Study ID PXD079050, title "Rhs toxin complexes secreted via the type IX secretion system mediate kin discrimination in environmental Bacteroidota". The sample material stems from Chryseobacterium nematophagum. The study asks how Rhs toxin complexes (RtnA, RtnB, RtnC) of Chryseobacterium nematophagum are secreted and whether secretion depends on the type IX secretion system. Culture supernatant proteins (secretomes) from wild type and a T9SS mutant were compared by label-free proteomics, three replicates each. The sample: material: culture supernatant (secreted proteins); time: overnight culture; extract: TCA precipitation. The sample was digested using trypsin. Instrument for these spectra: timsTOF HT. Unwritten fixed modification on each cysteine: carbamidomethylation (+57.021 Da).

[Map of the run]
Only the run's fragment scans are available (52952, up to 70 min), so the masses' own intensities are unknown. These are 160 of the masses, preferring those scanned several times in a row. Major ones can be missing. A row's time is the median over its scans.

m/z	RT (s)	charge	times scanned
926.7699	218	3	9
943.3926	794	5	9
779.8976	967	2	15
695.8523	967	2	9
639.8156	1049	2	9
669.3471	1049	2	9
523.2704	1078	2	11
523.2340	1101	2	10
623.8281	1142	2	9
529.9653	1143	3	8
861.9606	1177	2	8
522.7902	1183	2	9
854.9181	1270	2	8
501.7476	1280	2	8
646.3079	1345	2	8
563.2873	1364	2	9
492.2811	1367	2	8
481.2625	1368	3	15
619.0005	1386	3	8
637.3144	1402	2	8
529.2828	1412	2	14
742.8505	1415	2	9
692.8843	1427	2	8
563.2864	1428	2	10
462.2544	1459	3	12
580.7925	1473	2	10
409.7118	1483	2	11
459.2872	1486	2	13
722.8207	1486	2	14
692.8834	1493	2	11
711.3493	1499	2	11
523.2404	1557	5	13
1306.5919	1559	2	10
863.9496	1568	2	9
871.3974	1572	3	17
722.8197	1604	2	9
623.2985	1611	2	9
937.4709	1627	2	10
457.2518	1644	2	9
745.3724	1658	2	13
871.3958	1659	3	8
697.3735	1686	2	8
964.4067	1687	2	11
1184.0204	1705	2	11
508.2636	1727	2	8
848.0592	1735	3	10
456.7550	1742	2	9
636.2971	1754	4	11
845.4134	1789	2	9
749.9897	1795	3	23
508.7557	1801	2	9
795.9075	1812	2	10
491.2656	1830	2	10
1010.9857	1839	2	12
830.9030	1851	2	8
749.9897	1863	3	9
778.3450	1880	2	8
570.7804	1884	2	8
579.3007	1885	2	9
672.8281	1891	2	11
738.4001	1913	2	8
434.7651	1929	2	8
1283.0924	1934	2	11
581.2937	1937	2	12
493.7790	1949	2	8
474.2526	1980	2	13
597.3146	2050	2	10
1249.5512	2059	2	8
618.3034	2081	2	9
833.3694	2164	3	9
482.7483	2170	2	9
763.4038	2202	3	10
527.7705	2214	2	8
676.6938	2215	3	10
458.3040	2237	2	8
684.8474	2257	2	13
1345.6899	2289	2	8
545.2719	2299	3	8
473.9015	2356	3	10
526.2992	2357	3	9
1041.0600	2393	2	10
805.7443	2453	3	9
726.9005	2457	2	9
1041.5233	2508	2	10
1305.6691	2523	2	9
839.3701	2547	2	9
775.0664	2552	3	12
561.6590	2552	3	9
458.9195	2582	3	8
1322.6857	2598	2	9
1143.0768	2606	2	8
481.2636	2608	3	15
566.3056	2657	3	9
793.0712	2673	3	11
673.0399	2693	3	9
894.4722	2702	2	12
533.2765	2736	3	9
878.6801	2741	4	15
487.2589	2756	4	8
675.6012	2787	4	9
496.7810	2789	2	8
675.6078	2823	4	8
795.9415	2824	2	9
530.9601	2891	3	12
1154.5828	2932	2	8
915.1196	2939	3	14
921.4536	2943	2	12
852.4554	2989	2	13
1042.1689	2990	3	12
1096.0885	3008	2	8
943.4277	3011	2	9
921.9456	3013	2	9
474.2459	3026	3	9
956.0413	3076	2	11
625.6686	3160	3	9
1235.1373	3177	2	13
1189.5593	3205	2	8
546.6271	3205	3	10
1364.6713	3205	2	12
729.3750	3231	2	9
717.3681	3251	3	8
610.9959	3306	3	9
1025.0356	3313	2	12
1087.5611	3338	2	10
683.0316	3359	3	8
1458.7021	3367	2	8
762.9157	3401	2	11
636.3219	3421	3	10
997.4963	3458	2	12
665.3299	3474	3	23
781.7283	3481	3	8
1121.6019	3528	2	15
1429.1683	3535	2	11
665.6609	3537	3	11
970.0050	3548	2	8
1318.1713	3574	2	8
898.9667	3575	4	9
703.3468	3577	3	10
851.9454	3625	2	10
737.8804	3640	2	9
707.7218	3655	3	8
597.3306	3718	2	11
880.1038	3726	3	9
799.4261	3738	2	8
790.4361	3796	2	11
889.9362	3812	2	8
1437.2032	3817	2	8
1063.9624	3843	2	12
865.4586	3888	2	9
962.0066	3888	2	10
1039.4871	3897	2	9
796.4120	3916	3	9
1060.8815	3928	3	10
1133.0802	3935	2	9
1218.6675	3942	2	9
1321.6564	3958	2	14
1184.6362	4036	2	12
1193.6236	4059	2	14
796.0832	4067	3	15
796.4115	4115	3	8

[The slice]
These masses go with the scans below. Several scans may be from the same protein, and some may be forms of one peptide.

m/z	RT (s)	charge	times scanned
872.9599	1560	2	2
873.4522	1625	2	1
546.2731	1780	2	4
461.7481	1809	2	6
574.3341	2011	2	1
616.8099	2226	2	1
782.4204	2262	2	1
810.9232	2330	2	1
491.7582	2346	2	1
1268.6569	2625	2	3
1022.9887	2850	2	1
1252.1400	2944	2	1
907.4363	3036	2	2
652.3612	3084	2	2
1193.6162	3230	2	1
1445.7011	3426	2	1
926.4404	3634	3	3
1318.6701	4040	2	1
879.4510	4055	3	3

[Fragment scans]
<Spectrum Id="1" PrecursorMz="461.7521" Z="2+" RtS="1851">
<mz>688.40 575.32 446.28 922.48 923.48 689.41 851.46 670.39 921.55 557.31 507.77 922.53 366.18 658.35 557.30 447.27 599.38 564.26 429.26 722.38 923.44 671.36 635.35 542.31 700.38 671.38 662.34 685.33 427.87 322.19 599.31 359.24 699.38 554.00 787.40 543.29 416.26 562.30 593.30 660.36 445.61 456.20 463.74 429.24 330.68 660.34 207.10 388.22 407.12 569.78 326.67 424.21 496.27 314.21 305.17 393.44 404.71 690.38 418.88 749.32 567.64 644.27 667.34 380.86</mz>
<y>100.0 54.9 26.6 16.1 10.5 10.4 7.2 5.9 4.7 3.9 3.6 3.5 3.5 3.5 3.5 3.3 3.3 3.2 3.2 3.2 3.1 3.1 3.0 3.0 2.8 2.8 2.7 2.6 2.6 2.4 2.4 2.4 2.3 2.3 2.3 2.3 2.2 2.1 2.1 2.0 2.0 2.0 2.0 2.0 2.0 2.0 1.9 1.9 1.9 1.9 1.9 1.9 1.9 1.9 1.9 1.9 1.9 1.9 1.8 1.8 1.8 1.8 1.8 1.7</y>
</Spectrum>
Hits: {"AYLESIAR": "99%"}
From: Enoyl-[acyl-carrier-protein] reductase [NADH] (D1631_10210, A0A3M7LEK4)
Peak assignments: 359.24 = y3+, 429.24 = y4-NH3+, 446.28 = y4+, 557.31 = y5-H2O+, 564.26 = b5+, 575.32 = y5+, 670.39 = y6-H2O+, 671.38 = y6-NH3+, 688.40 = y6+, 851.46 = y7+

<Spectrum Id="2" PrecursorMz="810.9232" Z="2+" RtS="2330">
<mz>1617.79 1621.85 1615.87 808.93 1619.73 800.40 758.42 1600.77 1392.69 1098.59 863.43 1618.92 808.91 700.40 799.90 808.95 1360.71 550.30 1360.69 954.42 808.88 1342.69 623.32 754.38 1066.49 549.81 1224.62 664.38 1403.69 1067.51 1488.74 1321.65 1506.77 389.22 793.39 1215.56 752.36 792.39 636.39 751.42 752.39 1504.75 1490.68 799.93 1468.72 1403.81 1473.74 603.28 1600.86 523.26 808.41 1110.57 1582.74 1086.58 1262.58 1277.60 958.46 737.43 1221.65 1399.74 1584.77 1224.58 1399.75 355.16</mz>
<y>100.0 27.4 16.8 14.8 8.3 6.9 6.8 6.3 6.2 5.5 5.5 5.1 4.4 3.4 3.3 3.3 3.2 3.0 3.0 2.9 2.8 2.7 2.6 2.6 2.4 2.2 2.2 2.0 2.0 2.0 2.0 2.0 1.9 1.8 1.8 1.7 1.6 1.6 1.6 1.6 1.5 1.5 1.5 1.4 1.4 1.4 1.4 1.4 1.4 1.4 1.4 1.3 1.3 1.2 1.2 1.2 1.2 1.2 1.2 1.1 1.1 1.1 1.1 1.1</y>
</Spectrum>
Hits: {"LFFDPKDPAWEKK": "90%"}
From: Aldo/keto reductase (D1632_15010, A0A3M7L7Y7)
Peak assignments: 523.26 = b4+, 549.81 = y9++, 754.38 = y12++, 758.42 = y6+, 863.43 = b7+, 1098.59 = y9+, 1342.69 = y11-H2O+, 1360.69 = y11+
Likely interfering peptide: KFQFLSDESFNQK (2+), giving 389.22 = y3+, 623.32 = y5+, 664.38 = b5+, 752.36 = y6+, 954.42 = y8+, 1067.51 = y9+

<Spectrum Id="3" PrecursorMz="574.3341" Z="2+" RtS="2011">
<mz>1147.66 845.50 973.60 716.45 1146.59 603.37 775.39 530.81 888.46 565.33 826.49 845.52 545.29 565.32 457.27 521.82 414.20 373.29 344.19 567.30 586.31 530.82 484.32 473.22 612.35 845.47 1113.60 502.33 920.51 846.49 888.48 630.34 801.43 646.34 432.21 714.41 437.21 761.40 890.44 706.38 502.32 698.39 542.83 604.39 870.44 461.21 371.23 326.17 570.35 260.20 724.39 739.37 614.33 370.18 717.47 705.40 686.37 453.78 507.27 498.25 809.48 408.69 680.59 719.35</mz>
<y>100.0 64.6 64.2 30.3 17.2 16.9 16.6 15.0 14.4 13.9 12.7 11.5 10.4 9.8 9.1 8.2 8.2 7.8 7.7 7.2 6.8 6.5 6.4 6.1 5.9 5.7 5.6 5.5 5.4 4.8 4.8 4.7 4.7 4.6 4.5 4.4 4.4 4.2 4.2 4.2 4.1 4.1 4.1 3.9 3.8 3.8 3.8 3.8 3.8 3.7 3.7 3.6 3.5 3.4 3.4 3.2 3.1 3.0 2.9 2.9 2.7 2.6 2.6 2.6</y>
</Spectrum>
Hits: {"SSKELTELLK": "99%"}
From: SRPBCC family protein (D1631_08195, A0A3M7TEG5)
Peak assignments: 260.20 = y2+, 344.19 = int. ELT, 373.29 = y3+, 414.20 = b4-H2O+, 432.21 = b4+, 457.27 = int. LTEL, 473.22 = int. ELTE, 484.32 = y4-H2O+, 502.32 = y4+, 521.82 = y9-H2O++, 530.81 = y9++, 545.29 = b5+, 565.33 = precursor-H2O++, 603.37 = y5+, 646.34 = b6+, 716.45 = y6+, 775.39 = b7+, 845.50 = y7+, 888.46 = b8+, 973.60 = y8+, 1147.66 = precursor+

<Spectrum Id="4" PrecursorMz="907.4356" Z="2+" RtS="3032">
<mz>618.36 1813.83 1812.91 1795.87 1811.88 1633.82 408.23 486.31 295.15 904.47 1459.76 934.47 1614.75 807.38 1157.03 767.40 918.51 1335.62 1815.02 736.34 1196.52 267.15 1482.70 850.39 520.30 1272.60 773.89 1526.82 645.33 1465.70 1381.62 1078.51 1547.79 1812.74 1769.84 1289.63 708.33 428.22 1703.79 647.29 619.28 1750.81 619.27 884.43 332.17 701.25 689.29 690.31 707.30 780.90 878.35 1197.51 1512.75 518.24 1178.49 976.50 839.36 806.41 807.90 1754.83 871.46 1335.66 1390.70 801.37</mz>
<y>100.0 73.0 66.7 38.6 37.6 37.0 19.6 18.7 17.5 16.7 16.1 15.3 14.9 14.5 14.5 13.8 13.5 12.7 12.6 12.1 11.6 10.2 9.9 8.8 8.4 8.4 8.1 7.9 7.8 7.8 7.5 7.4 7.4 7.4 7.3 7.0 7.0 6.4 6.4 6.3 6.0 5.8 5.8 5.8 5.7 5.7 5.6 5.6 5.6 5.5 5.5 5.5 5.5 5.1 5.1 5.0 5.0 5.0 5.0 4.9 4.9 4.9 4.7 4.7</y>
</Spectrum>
Hits: {"SLMFGEACSNVPIFKN": "90%"}
From: DUF2480 family protein (D1631_17490, A0A3M7L9F6)
Peak assignments: 332.17 = b3+, 408.23 = y3+, 486.31 = int. PIFK, 518.24 = b5-H2O+, 618.36 = y5+, 647.29 = b6-H2O+, 736.34 = b7+, 807.38 = y14++, 878.35 = b8-H2O+, 918.51 = y8+, 1178.49 = b11-H2O+, 1196.52 = b11+, 1335.62 = y12+, 1465.70 = y13-NH3+, 1482.70 = y13+

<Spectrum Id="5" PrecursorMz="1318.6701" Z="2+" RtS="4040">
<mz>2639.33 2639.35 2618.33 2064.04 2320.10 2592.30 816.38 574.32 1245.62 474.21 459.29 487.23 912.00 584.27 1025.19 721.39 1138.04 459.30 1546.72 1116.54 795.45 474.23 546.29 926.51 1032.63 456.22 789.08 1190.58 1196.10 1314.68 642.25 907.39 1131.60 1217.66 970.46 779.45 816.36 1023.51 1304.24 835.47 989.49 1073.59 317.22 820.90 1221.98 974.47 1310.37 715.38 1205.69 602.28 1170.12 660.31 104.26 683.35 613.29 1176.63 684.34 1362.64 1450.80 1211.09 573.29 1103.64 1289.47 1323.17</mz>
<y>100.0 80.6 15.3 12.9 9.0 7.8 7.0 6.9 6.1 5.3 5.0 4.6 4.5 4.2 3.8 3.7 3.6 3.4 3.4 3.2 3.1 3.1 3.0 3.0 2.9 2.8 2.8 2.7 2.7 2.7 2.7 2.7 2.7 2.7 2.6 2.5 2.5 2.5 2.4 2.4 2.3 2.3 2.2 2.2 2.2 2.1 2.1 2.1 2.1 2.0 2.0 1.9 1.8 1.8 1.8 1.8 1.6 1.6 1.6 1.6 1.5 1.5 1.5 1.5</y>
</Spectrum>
Hits: {"TGSEVVGADATSIEDLEKLFDAAVAK": "90%"}
From: Enoyl-[acyl-carrier-protein] reductase [NADH] (D1631_10210, A0A3M7LEK4)
Peak assignments: 317.22 = y3+, 459.29 = y5+, 474.21 = b5+, 573.29 = b6+, 574.32 = y6+, 721.39 = y7+, 816.38 = b9+, 970.46 = b11-H2O+, 1023.51 = b20-NH3++, 1073.59 = y10-H2O+, 1116.54 = b22-NH3++, 1131.60 = y22++, 1196.10 = y23++, 1245.62 = b25++, 2064.04 = y20+, 2320.10 = b23+

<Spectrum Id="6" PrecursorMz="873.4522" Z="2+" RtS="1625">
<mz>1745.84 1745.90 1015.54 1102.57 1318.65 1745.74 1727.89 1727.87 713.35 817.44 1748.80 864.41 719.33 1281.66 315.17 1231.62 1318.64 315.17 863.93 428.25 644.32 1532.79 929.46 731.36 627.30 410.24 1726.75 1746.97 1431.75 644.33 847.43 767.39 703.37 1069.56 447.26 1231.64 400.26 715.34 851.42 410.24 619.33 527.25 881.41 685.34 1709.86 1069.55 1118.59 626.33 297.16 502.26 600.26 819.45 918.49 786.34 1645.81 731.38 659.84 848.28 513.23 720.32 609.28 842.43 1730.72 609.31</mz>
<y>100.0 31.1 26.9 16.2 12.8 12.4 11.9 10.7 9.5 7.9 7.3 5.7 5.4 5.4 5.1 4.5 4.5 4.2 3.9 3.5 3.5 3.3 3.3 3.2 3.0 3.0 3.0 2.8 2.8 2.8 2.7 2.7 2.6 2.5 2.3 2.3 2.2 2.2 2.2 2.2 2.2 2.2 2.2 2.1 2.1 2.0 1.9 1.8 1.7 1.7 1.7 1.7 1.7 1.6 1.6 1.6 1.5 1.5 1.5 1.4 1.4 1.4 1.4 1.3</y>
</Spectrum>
Hits: {"VNTISQ(+0.98)SPTPTTAGSGVK": "99%"}
From: Enoyl-[acyl-carrier-protein] reductase [NADH] (D1631_10210, A0A3M7LEK4)
Peak assignments: 297.16 = b3-H2O+, 315.17 = b3+, 400.26 = a4+, 410.24 = b4-H2O+, 428.25 = b4+, 447.26 = y5+, 619.33 = y7+, 626.33 = b6-H2O+, 627.30 = b6-NH3+, 644.32 = b6+, 659.84 = y14++, 703.37 = y8-NH3+, 713.35 = b7-H2O+, 731.36 = b7+, 817.44 = y9+, 918.49 = y10+, 929.46 = b9+, 1015.54 = y11+, 1102.57 = y12+, 1231.62 = y13+, 1318.65 = y14+, 1431.75 = y15+, 1532.79 = y16+, 1745.90 = precursor+

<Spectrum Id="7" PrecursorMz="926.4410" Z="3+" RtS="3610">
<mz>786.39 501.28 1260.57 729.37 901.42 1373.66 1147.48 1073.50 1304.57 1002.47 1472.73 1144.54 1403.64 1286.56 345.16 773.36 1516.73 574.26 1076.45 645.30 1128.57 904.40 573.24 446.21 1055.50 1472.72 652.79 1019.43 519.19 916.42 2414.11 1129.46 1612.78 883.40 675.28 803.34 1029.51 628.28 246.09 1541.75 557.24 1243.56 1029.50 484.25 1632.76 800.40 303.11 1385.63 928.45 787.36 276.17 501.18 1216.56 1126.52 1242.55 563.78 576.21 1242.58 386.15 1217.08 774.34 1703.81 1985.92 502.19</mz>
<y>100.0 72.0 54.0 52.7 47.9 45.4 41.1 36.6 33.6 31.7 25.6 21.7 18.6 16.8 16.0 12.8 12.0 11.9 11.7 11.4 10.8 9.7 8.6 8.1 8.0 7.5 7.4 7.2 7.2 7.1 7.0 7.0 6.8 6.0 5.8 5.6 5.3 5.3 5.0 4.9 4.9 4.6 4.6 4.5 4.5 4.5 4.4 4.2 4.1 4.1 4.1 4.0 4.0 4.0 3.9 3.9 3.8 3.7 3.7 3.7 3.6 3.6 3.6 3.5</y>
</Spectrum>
Hits: unidentified
Seems to contain ions of: NMVTGAAQMDGAILVCAATDGPMPQTR (3+), giving 246.09 = b2+, 276.17 = y2+, 345.16 = b3+, 446.21 = b4+, 501.28 = y4+, 574.26 = b6+, 645.30 = b7+, 729.37 = y6+, 773.36 = b8+, 786.39 = y7+, 901.42 = y8+, 904.40 = b9+, 1002.47 = y9+, 1019.43 = b10+, 1073.50 = y10+, 1076.45 = b11+, 1144.54 = y11+, 1147.48 = b12+, 1260.57 = b13+, 1304.57 = y12+, 1373.66 = b14+, 1403.64 = y13+, 1472.72 = b15+, 1516.73 = y14+, 1632.76 = b16+

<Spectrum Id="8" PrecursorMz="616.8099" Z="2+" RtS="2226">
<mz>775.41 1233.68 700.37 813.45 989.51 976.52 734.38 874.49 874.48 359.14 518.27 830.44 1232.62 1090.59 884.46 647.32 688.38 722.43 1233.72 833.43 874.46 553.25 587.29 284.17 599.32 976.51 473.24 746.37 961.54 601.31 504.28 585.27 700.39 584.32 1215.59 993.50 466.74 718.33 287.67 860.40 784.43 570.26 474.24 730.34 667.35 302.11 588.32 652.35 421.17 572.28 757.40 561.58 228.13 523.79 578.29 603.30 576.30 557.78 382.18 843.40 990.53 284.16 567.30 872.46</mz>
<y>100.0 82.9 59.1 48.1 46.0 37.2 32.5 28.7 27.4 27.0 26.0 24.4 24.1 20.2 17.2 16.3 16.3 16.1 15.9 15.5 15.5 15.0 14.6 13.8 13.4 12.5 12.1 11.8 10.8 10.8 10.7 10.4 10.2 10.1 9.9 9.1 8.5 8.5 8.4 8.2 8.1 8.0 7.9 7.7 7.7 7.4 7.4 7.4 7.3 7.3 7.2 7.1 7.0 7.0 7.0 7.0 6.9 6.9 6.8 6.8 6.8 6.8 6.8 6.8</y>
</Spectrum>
Hits: {"GWDVSAVSFHK": "99%"}
From: Enoyl-[acyl-carrier-protein] reductase [NADH] (D1631_10210, A0A3M7LEK4)
Peak assignments: 284.17 = y2+, 359.14 = b3+, 518.27 = y4+, 599.32 = y5-H2O+, 688.38 = y6+, 757.40 = y7-H2O+, 775.41 = y7+, 874.48 = y8+, 989.51 = y9+
Likely interfering peptide: AGEYIINYYK (2+), giving 421.17 = b4+, 700.37 = y5+, 813.45 = y6+, 976.52 = y7+

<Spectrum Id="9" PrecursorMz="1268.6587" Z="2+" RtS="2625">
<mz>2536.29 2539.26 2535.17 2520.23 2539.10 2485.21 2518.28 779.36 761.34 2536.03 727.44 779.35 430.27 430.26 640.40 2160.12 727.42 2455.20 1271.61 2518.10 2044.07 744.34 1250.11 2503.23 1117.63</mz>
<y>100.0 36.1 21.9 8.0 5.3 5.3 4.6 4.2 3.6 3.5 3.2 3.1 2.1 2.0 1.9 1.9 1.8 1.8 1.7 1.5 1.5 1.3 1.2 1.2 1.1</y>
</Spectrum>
Hits: {"YTIDGTQPTINSQVYQSPIPVSK": "90%"}
From: beta-N-acetylhexosaminidase (D1631_12920, A0A3M7TGW7)
Peak assignments: 430.26 = y4+, 640.40 = y6+, 727.44 = y7+, 761.34 = b7-H2O+, 779.35 = b7+, 1117.63 = y10+, 2044.07 = y19+, 2536.29 = precursor+

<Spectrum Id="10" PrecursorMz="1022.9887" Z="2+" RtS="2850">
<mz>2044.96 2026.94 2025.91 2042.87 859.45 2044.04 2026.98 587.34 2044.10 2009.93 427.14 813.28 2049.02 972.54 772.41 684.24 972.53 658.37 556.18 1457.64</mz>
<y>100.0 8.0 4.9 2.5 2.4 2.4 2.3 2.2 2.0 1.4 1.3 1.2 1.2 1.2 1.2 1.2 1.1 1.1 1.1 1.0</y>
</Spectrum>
Hits: {"CHEEGAEFILSNAPIAMR": "90%"}
From: Enoyl-[acyl-carrier-protein] reductase [NADH] (D1631_10210, A0A3M7LEK4)
Peak assignments: 427.14 = b3+, 556.18 = b4+, 587.34 = y5+, 658.37 = y6+, 684.24 = b6+, 772.41 = y7+, 813.28 = b7+, 859.45 = y8+, 972.53 = y9+, 2044.96 = precursor+

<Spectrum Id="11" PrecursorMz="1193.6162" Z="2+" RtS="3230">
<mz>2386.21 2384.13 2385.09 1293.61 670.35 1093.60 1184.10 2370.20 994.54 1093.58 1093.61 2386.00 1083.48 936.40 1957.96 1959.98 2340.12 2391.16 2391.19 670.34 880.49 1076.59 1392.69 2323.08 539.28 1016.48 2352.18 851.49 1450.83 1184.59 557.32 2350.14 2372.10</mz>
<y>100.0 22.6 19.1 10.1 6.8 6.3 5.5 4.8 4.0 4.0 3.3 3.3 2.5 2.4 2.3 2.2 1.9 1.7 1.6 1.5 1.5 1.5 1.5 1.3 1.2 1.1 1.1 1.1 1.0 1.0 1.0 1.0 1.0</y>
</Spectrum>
Hits: {"IQSVQNPLNVPLFSENAQEMK": "90%"}
From: Uncharacterized protein (D1632_13040, A0A3M7LA95)
Peak assignments: 539.28 = b5-NH3+, 670.35 = b6+, 880.49 = b8+, 936.40 = y8+, 994.54 = b9+, 1076.59 = b10-NH3+, 1083.48 = y9+, 1093.60 = b10+, 1184.59 = precursor-H2O++, 1293.61 = y11+, 1392.69 = y12+, 1450.83 = b13+, 2386.21 = precursor+

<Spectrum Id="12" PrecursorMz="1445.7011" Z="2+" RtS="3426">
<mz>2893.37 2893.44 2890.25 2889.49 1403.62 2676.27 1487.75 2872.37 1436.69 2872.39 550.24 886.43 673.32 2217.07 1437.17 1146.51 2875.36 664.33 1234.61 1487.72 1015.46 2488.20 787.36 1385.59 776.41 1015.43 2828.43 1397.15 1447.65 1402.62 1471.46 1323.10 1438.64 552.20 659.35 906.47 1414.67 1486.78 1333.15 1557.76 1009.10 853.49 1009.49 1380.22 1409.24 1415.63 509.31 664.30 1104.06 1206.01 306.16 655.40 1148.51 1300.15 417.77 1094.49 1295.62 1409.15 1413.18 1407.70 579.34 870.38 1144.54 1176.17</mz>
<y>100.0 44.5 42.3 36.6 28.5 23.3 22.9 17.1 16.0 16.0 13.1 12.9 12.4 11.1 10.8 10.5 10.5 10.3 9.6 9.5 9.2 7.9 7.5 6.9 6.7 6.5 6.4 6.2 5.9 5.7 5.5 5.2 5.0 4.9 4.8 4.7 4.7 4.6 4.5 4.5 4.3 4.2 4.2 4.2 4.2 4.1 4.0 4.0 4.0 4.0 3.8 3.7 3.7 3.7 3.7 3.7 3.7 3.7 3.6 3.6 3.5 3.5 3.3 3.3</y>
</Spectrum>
Hits: no reliable match

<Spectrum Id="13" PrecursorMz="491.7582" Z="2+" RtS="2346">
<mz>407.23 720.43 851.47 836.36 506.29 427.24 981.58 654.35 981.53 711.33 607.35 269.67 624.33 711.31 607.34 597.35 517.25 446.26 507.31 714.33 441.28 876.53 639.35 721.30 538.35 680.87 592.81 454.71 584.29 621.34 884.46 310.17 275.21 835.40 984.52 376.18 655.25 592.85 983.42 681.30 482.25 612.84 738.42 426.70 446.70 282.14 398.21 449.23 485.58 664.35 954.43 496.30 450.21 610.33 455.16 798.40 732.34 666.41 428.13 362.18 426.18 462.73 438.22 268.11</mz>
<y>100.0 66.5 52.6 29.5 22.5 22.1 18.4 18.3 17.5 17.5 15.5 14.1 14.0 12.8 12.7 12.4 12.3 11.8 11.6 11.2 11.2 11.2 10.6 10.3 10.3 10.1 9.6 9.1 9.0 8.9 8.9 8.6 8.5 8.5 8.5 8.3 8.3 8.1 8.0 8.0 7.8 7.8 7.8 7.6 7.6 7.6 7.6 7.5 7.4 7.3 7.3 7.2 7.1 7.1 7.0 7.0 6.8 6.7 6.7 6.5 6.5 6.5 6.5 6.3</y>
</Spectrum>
Hits: {"MMLTVPYK": "99%"}
From: Uncharacterized protein (D1632_13040, A0A3M7LA95)
Peak assignments: 310.17 = y2+, 376.18 = b3+, 407.23 = y3+, 506.29 = y4+, 607.34 = y5+, 720.43 = y6+, 851.47 = y7+

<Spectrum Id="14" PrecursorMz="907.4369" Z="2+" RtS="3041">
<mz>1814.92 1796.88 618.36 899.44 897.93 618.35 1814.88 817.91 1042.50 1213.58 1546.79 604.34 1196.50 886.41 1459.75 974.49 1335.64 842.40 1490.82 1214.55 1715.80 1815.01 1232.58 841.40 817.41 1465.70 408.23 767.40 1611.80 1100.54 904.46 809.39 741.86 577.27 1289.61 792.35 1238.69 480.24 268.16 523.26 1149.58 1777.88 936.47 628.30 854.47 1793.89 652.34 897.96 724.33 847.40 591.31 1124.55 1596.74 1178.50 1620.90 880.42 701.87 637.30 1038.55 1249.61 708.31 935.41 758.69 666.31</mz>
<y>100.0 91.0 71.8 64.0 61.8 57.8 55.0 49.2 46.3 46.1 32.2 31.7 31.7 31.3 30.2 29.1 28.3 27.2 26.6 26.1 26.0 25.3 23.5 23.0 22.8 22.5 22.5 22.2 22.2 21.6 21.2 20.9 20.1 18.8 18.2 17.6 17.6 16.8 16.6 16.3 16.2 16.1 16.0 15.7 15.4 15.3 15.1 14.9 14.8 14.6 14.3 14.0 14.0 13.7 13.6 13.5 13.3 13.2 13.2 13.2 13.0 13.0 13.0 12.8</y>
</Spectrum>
The same precursor as scan 4 and at about the same time. The peaks in common include that scan's b11+, y3+, y5+ and y12+.
Hits: {"SLMFGEACSNVPIFKN": "90%"}
From: DUF2480 family protein (D1631_17490, A0A3M7L9F6)
Peak assignments: 408.23 = y3+, 618.36 = y5+, 741.86 = y13++, 841.40 = b15++, 1149.58 = y10+, 1178.50 = b11-H2O+, 1196.50 = b11+, 1335.64 = y12+, 1596.74 = y14-NH3+
Likely interfering peptide: FFIDNSEAYSSGIWQAHYTTINR (3+), giving 523.26 = b4+, 604.34 = y5+, 637.30 = b5+, 724.33 = b6+, 767.40 = y6+, 904.46 = y7+, 1459.75 = y12+, 1546.79 = y13+, 1796.88 = y15+

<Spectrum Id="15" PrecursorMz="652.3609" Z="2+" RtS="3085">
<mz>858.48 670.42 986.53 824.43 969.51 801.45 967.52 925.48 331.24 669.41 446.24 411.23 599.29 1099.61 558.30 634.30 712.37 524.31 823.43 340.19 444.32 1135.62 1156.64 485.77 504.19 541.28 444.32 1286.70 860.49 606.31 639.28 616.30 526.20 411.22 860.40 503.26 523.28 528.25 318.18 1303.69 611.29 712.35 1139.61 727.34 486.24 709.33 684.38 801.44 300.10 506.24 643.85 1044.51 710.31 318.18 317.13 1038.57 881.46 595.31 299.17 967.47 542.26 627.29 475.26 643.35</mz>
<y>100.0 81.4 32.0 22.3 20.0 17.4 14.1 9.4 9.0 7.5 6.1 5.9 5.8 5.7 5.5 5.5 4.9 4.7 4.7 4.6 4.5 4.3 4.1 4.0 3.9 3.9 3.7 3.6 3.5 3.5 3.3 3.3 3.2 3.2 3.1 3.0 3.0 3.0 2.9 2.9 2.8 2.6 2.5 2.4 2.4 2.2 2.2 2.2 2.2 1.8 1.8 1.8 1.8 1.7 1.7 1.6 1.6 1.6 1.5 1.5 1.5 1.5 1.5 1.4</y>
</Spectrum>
Hits: {"FGLQGMPEIALK": "99%"}
From: SRPBCC family protein (D1631_08195, A0A3M7TEG5)
Peak assignments: 299.17 = int. GLQ, 317.13 = int. QGM, 318.18 = b3+, 331.24 = y3+, 340.19 = int. PEI, 444.32 = y4+, 446.24 = b4+, 475.26 = a5+, 486.24 = b5-NH3+, 503.26 = b5+, 524.31 = int. PEIAL, 606.31 = a6+, 616.30 = b6-H2O+, 634.30 = b6+, 643.35 = precursor-H2O++, 643.85 = precursor-NH3++, 670.42 = y6+, 801.45 = y7+, 858.48 = y8+, 860.40 = b8+, 969.51 = y9-NH3+, 986.53 = y9+, 1044.51 = b10+, 1099.61 = y10+, 1156.64 = y11+

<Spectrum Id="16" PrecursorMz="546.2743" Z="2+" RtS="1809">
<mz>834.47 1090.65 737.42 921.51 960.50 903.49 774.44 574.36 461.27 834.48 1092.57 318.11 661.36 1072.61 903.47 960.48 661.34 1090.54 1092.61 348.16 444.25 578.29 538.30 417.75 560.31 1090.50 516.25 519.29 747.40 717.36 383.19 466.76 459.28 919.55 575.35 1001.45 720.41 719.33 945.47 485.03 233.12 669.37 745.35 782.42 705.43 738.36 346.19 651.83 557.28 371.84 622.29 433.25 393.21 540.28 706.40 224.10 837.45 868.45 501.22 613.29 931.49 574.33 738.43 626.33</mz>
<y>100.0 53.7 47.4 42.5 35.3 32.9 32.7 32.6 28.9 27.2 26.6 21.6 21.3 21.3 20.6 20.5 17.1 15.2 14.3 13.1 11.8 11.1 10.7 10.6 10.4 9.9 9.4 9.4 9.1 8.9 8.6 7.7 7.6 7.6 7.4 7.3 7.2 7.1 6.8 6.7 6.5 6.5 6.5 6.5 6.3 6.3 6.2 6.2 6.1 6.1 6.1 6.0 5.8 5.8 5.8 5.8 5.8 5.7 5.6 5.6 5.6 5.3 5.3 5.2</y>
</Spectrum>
Hits: {"MGELNSLAEK": "90%"}
From: Enoyl-[acyl-carrier-protein] reductase [NADH] (D1631_10210, A0A3M7LEK4)
Peak assignments: 318.11 = b3+, 661.36 = y6+, 717.36 = a7+, 745.35 = b7+, 774.44 = y7+, 903.47 = y8+, 960.50 = y9+

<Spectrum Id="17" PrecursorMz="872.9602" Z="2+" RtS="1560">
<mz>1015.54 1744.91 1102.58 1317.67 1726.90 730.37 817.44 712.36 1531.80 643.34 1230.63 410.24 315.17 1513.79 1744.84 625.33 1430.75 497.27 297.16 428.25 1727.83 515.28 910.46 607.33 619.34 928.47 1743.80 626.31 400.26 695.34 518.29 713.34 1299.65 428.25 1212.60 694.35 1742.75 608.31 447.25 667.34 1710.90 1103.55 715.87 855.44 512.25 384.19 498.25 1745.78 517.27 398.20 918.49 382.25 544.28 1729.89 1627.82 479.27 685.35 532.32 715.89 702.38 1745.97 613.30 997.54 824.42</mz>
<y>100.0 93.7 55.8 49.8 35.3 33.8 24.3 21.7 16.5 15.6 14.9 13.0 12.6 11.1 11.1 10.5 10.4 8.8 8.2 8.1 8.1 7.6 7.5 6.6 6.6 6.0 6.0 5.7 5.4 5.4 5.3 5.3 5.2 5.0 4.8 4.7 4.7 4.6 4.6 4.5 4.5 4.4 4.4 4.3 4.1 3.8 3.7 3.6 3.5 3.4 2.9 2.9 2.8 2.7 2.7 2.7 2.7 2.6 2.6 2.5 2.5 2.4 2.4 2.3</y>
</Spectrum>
Relative to scan 6, this peptide measures about 0.98 Da lighter. The peaks in common include that scan's b3+, b4+, y5+, y7+, y9+, y10+, y11+ and y12+. Shifted by that mass: scan 6's b6+ to 643.34, b7+ to 730.37, b9+ to 928.47, y13+ to 1230.63, y14+ to 1317.67.
Hits: {"VNTISQSPTPTTAGSGVK": "99%"}
From: Enoyl-[acyl-carrier-protein] reductase [NADH] (D1631_10210, A0A3M7LEK4)
Peak assignments: 297.16 = b3-H2O+, 315.17 = b3+, 400.26 = a4+, 410.24 = b4-H2O+, 428.25 = b4+, 447.25 = y5+, 497.27 = b5-H2O+, 498.25 = b5-NH3+, 515.28 = b5+, 518.29 = y6+, 619.34 = y7+, 625.33 = b6-H2O+, 626.31 = b6-NH3+, 643.34 = b6+, 702.38 = y8-H2O+, 712.36 = b7-H2O+, 715.87 = y15++, 730.37 = b7+, 817.44 = y9+, 910.46 = b9-H2O+, 918.49 = y10+, 928.47 = b9+, 997.54 = y11-H2O+, 1015.54 = y11+, 1102.58 = y12+, 1230.63 = y13+, 1299.65 = y14-H2O+, 1317.67 = y14+, 1430.75 = y15+, 1513.79 = y16-H2O+, 1531.80 = y16+, 1627.82 = y17-H2O+, 1744.91 = precursor+

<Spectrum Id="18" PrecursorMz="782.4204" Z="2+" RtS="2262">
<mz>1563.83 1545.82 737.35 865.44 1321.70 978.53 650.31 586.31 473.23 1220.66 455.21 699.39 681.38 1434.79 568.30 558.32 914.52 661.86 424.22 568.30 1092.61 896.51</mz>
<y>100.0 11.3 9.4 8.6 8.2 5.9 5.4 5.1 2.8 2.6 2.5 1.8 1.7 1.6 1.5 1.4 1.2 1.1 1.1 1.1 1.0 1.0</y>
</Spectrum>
Hits: {"ELTELLKSPENYK": "99%"}
From: SRPBCC family protein (D1631_08195, A0A3M7TEG5)
Peak assignments: 424.22 = y3+, 455.21 = b4-H2O+, 473.23 = b4+, 568.30 = b5-H2O+, 586.31 = b5+, 650.31 = y5+, 681.38 = b6-H2O+, 699.39 = b6+, 737.35 = y6+, 865.44 = y7+, 896.51 = b8-H2O+, 914.52 = b8+, 978.53 = y8+, 1220.66 = y10+, 1321.70 = y11+, 1434.79 = y12+, 1563.83 = precursor+

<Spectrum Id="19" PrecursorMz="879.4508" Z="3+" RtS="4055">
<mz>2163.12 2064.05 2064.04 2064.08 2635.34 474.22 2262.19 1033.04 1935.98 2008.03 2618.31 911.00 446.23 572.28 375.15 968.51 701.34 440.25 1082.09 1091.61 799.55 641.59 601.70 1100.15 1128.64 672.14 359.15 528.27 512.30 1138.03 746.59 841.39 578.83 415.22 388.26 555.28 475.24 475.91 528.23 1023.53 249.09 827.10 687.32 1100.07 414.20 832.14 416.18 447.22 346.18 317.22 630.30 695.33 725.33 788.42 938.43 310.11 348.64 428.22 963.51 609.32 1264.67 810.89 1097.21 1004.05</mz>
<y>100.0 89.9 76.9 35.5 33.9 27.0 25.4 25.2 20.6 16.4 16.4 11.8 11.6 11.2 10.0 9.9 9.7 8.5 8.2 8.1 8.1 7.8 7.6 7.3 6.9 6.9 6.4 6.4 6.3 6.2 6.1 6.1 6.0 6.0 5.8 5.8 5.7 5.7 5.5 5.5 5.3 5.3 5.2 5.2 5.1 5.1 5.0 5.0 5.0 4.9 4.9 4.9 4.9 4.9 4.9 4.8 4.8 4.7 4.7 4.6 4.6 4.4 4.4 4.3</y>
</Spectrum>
Same neutral mass as scan 5, in a different charge state and at about the same time. Recurring here: scan 5's b5+, y3+ and y20+.
Hits: {"TGSEVVGADATSIEDLEKLFDAAVAK": "90%"}
From: Enoyl-[acyl-carrier-protein] reductase [NADH] (D1631_10210, A0A3M7LEK4)
Peak assignments: 317.22 = y3+, 375.15 = b4+, 388.26 = y4+, 415.22 = int. SEVV, 446.23 = a5+, 474.22 = b5+, 555.28 = b6-H2O+, 630.30 = b7+, 701.34 = b8+, 911.00 = y17++, 968.51 = y18++, 1023.53 = y20-H2O++, 1091.61 = y10+, 1935.98 = y18+, 2064.05 = y20+, 2163.12 = y21+, 2262.19 = y22+

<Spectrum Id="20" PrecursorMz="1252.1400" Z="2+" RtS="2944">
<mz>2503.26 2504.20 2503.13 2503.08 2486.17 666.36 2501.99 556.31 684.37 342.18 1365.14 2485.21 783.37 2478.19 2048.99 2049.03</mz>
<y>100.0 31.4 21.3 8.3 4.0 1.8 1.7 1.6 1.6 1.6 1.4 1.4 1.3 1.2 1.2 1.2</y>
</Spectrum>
Hits: {"NNIITQPWSPLGN(+0.98)GNAGLLEHEK": "45%", "NNIITQPWSPLGNGN(+0.98)AGLLEHEK": "10%"}
Too few site-determining ions to place the modification firmly.
From: Aldo/keto reductase (D1632_15010, A0A3M7L7Y7), if the peptide is right
Peak assignments (top candidate): 342.18 = b3+, 556.31 = b5+, 666.36 = b6-H2O+, 684.37 = b6+, 2048.99 = y19+, 2503.26 = precursor+

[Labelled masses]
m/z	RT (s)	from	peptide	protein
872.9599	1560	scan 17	VNTISQSPTPTTAGSGVK	Enoyl-[acyl-carrier-protein] reductase [NADH] (A0A3M7LEK4)
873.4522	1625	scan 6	VNTISQ(+0.98)SPTPTTAGSGVK	Enoyl-[acyl-carrier-protein] reductase [NADH] (A0A3M7LEK4)
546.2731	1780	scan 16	MGELNSLAEK	Enoyl-[acyl-carrier-protein] reductase [NADH] (A0A3M7LEK4)
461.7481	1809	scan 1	AYLESIAR	Enoyl-[acyl-carrier-protein] reductase [NADH] (A0A3M7LEK4)
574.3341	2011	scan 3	SSKELTELLK	SRPBCC family protein (A0A3M7TEG5)
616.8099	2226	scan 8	GWDVSAVSFHK	Enoyl-[acyl-carrier-protein] reductase [NADH] (A0A3M7LEK4)
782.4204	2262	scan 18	ELTELLKSPENYK	SRPBCC family protein (A0A3M7TEG5)
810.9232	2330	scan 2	LFFDPKDPAWEKK	Aldo/keto reductase (A0A3M7L7Y7)
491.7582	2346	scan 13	MMLTVPYK	Uncharacterized protein (A0A3M7LA95)
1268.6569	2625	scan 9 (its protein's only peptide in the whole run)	YTIDGTQPTINSQVYQSPIPVSK	beta-N-acetylhexosaminidase (A0A3M7TGW7) (rests on one peptide)
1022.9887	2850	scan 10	CHEEGAEFILSNAPIAMR	Enoyl-[acyl-carrier-protein] reductase [NADH] (A0A3M7LEK4)
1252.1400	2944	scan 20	NNIITQPWSPLGN(+0.98)GNAGLLEHEK (only a guess)	Aldo/keto reductase (A0A3M7L7Y7), if the peptide is right
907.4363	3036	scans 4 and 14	SLMFGEACSNVPIFKN	DUF2480 family protein (A0A3M7L9F6)
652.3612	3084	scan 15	FGLQGMPEIALK	SRPBCC family protein (A0A3M7TEG5)
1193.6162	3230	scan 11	IQSVQNPLNVPLFSENAQEMK	Uncharacterized protein (A0A3M7LA95)
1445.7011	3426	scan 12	unlabelled	-
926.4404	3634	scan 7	unlabelled	-
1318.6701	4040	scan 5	TGSEVVGADATSIEDLEKLFDAAVAK	Enoyl-[acyl-carrier-protein] reductase [NADH] (A0A3M7LEK4)
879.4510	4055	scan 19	TGSEVVGADATSIEDLEKLFDAAVAK	Enoyl-[acyl-carrier-protein] reductase [NADH] (A0A3M7LEK4)

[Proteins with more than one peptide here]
- Scans 1, 5, 6, 8, 10, 16, 17 and 19: 6 peptides of Enoyl-[acyl-carrier-protein] reductase [NADH] (D1631_10210, A0A3M7LEK4). These scans cover residues 30-83, 117-127, 167-174 and 187-204 of its 269 residues.
- Scans 3, 15 and 18: 3 peptides of SRPBCC family protein (D1631_08195, A0A3M7TEG5). These scans cover residues 13-28 and 47-58 of its 129 residues.
- Scans 11 and 13: 2 peptides of Uncharacterized protein (D1632_13040, A0A3M7LA95). These scans cover residues 65-93 of its 283 residues.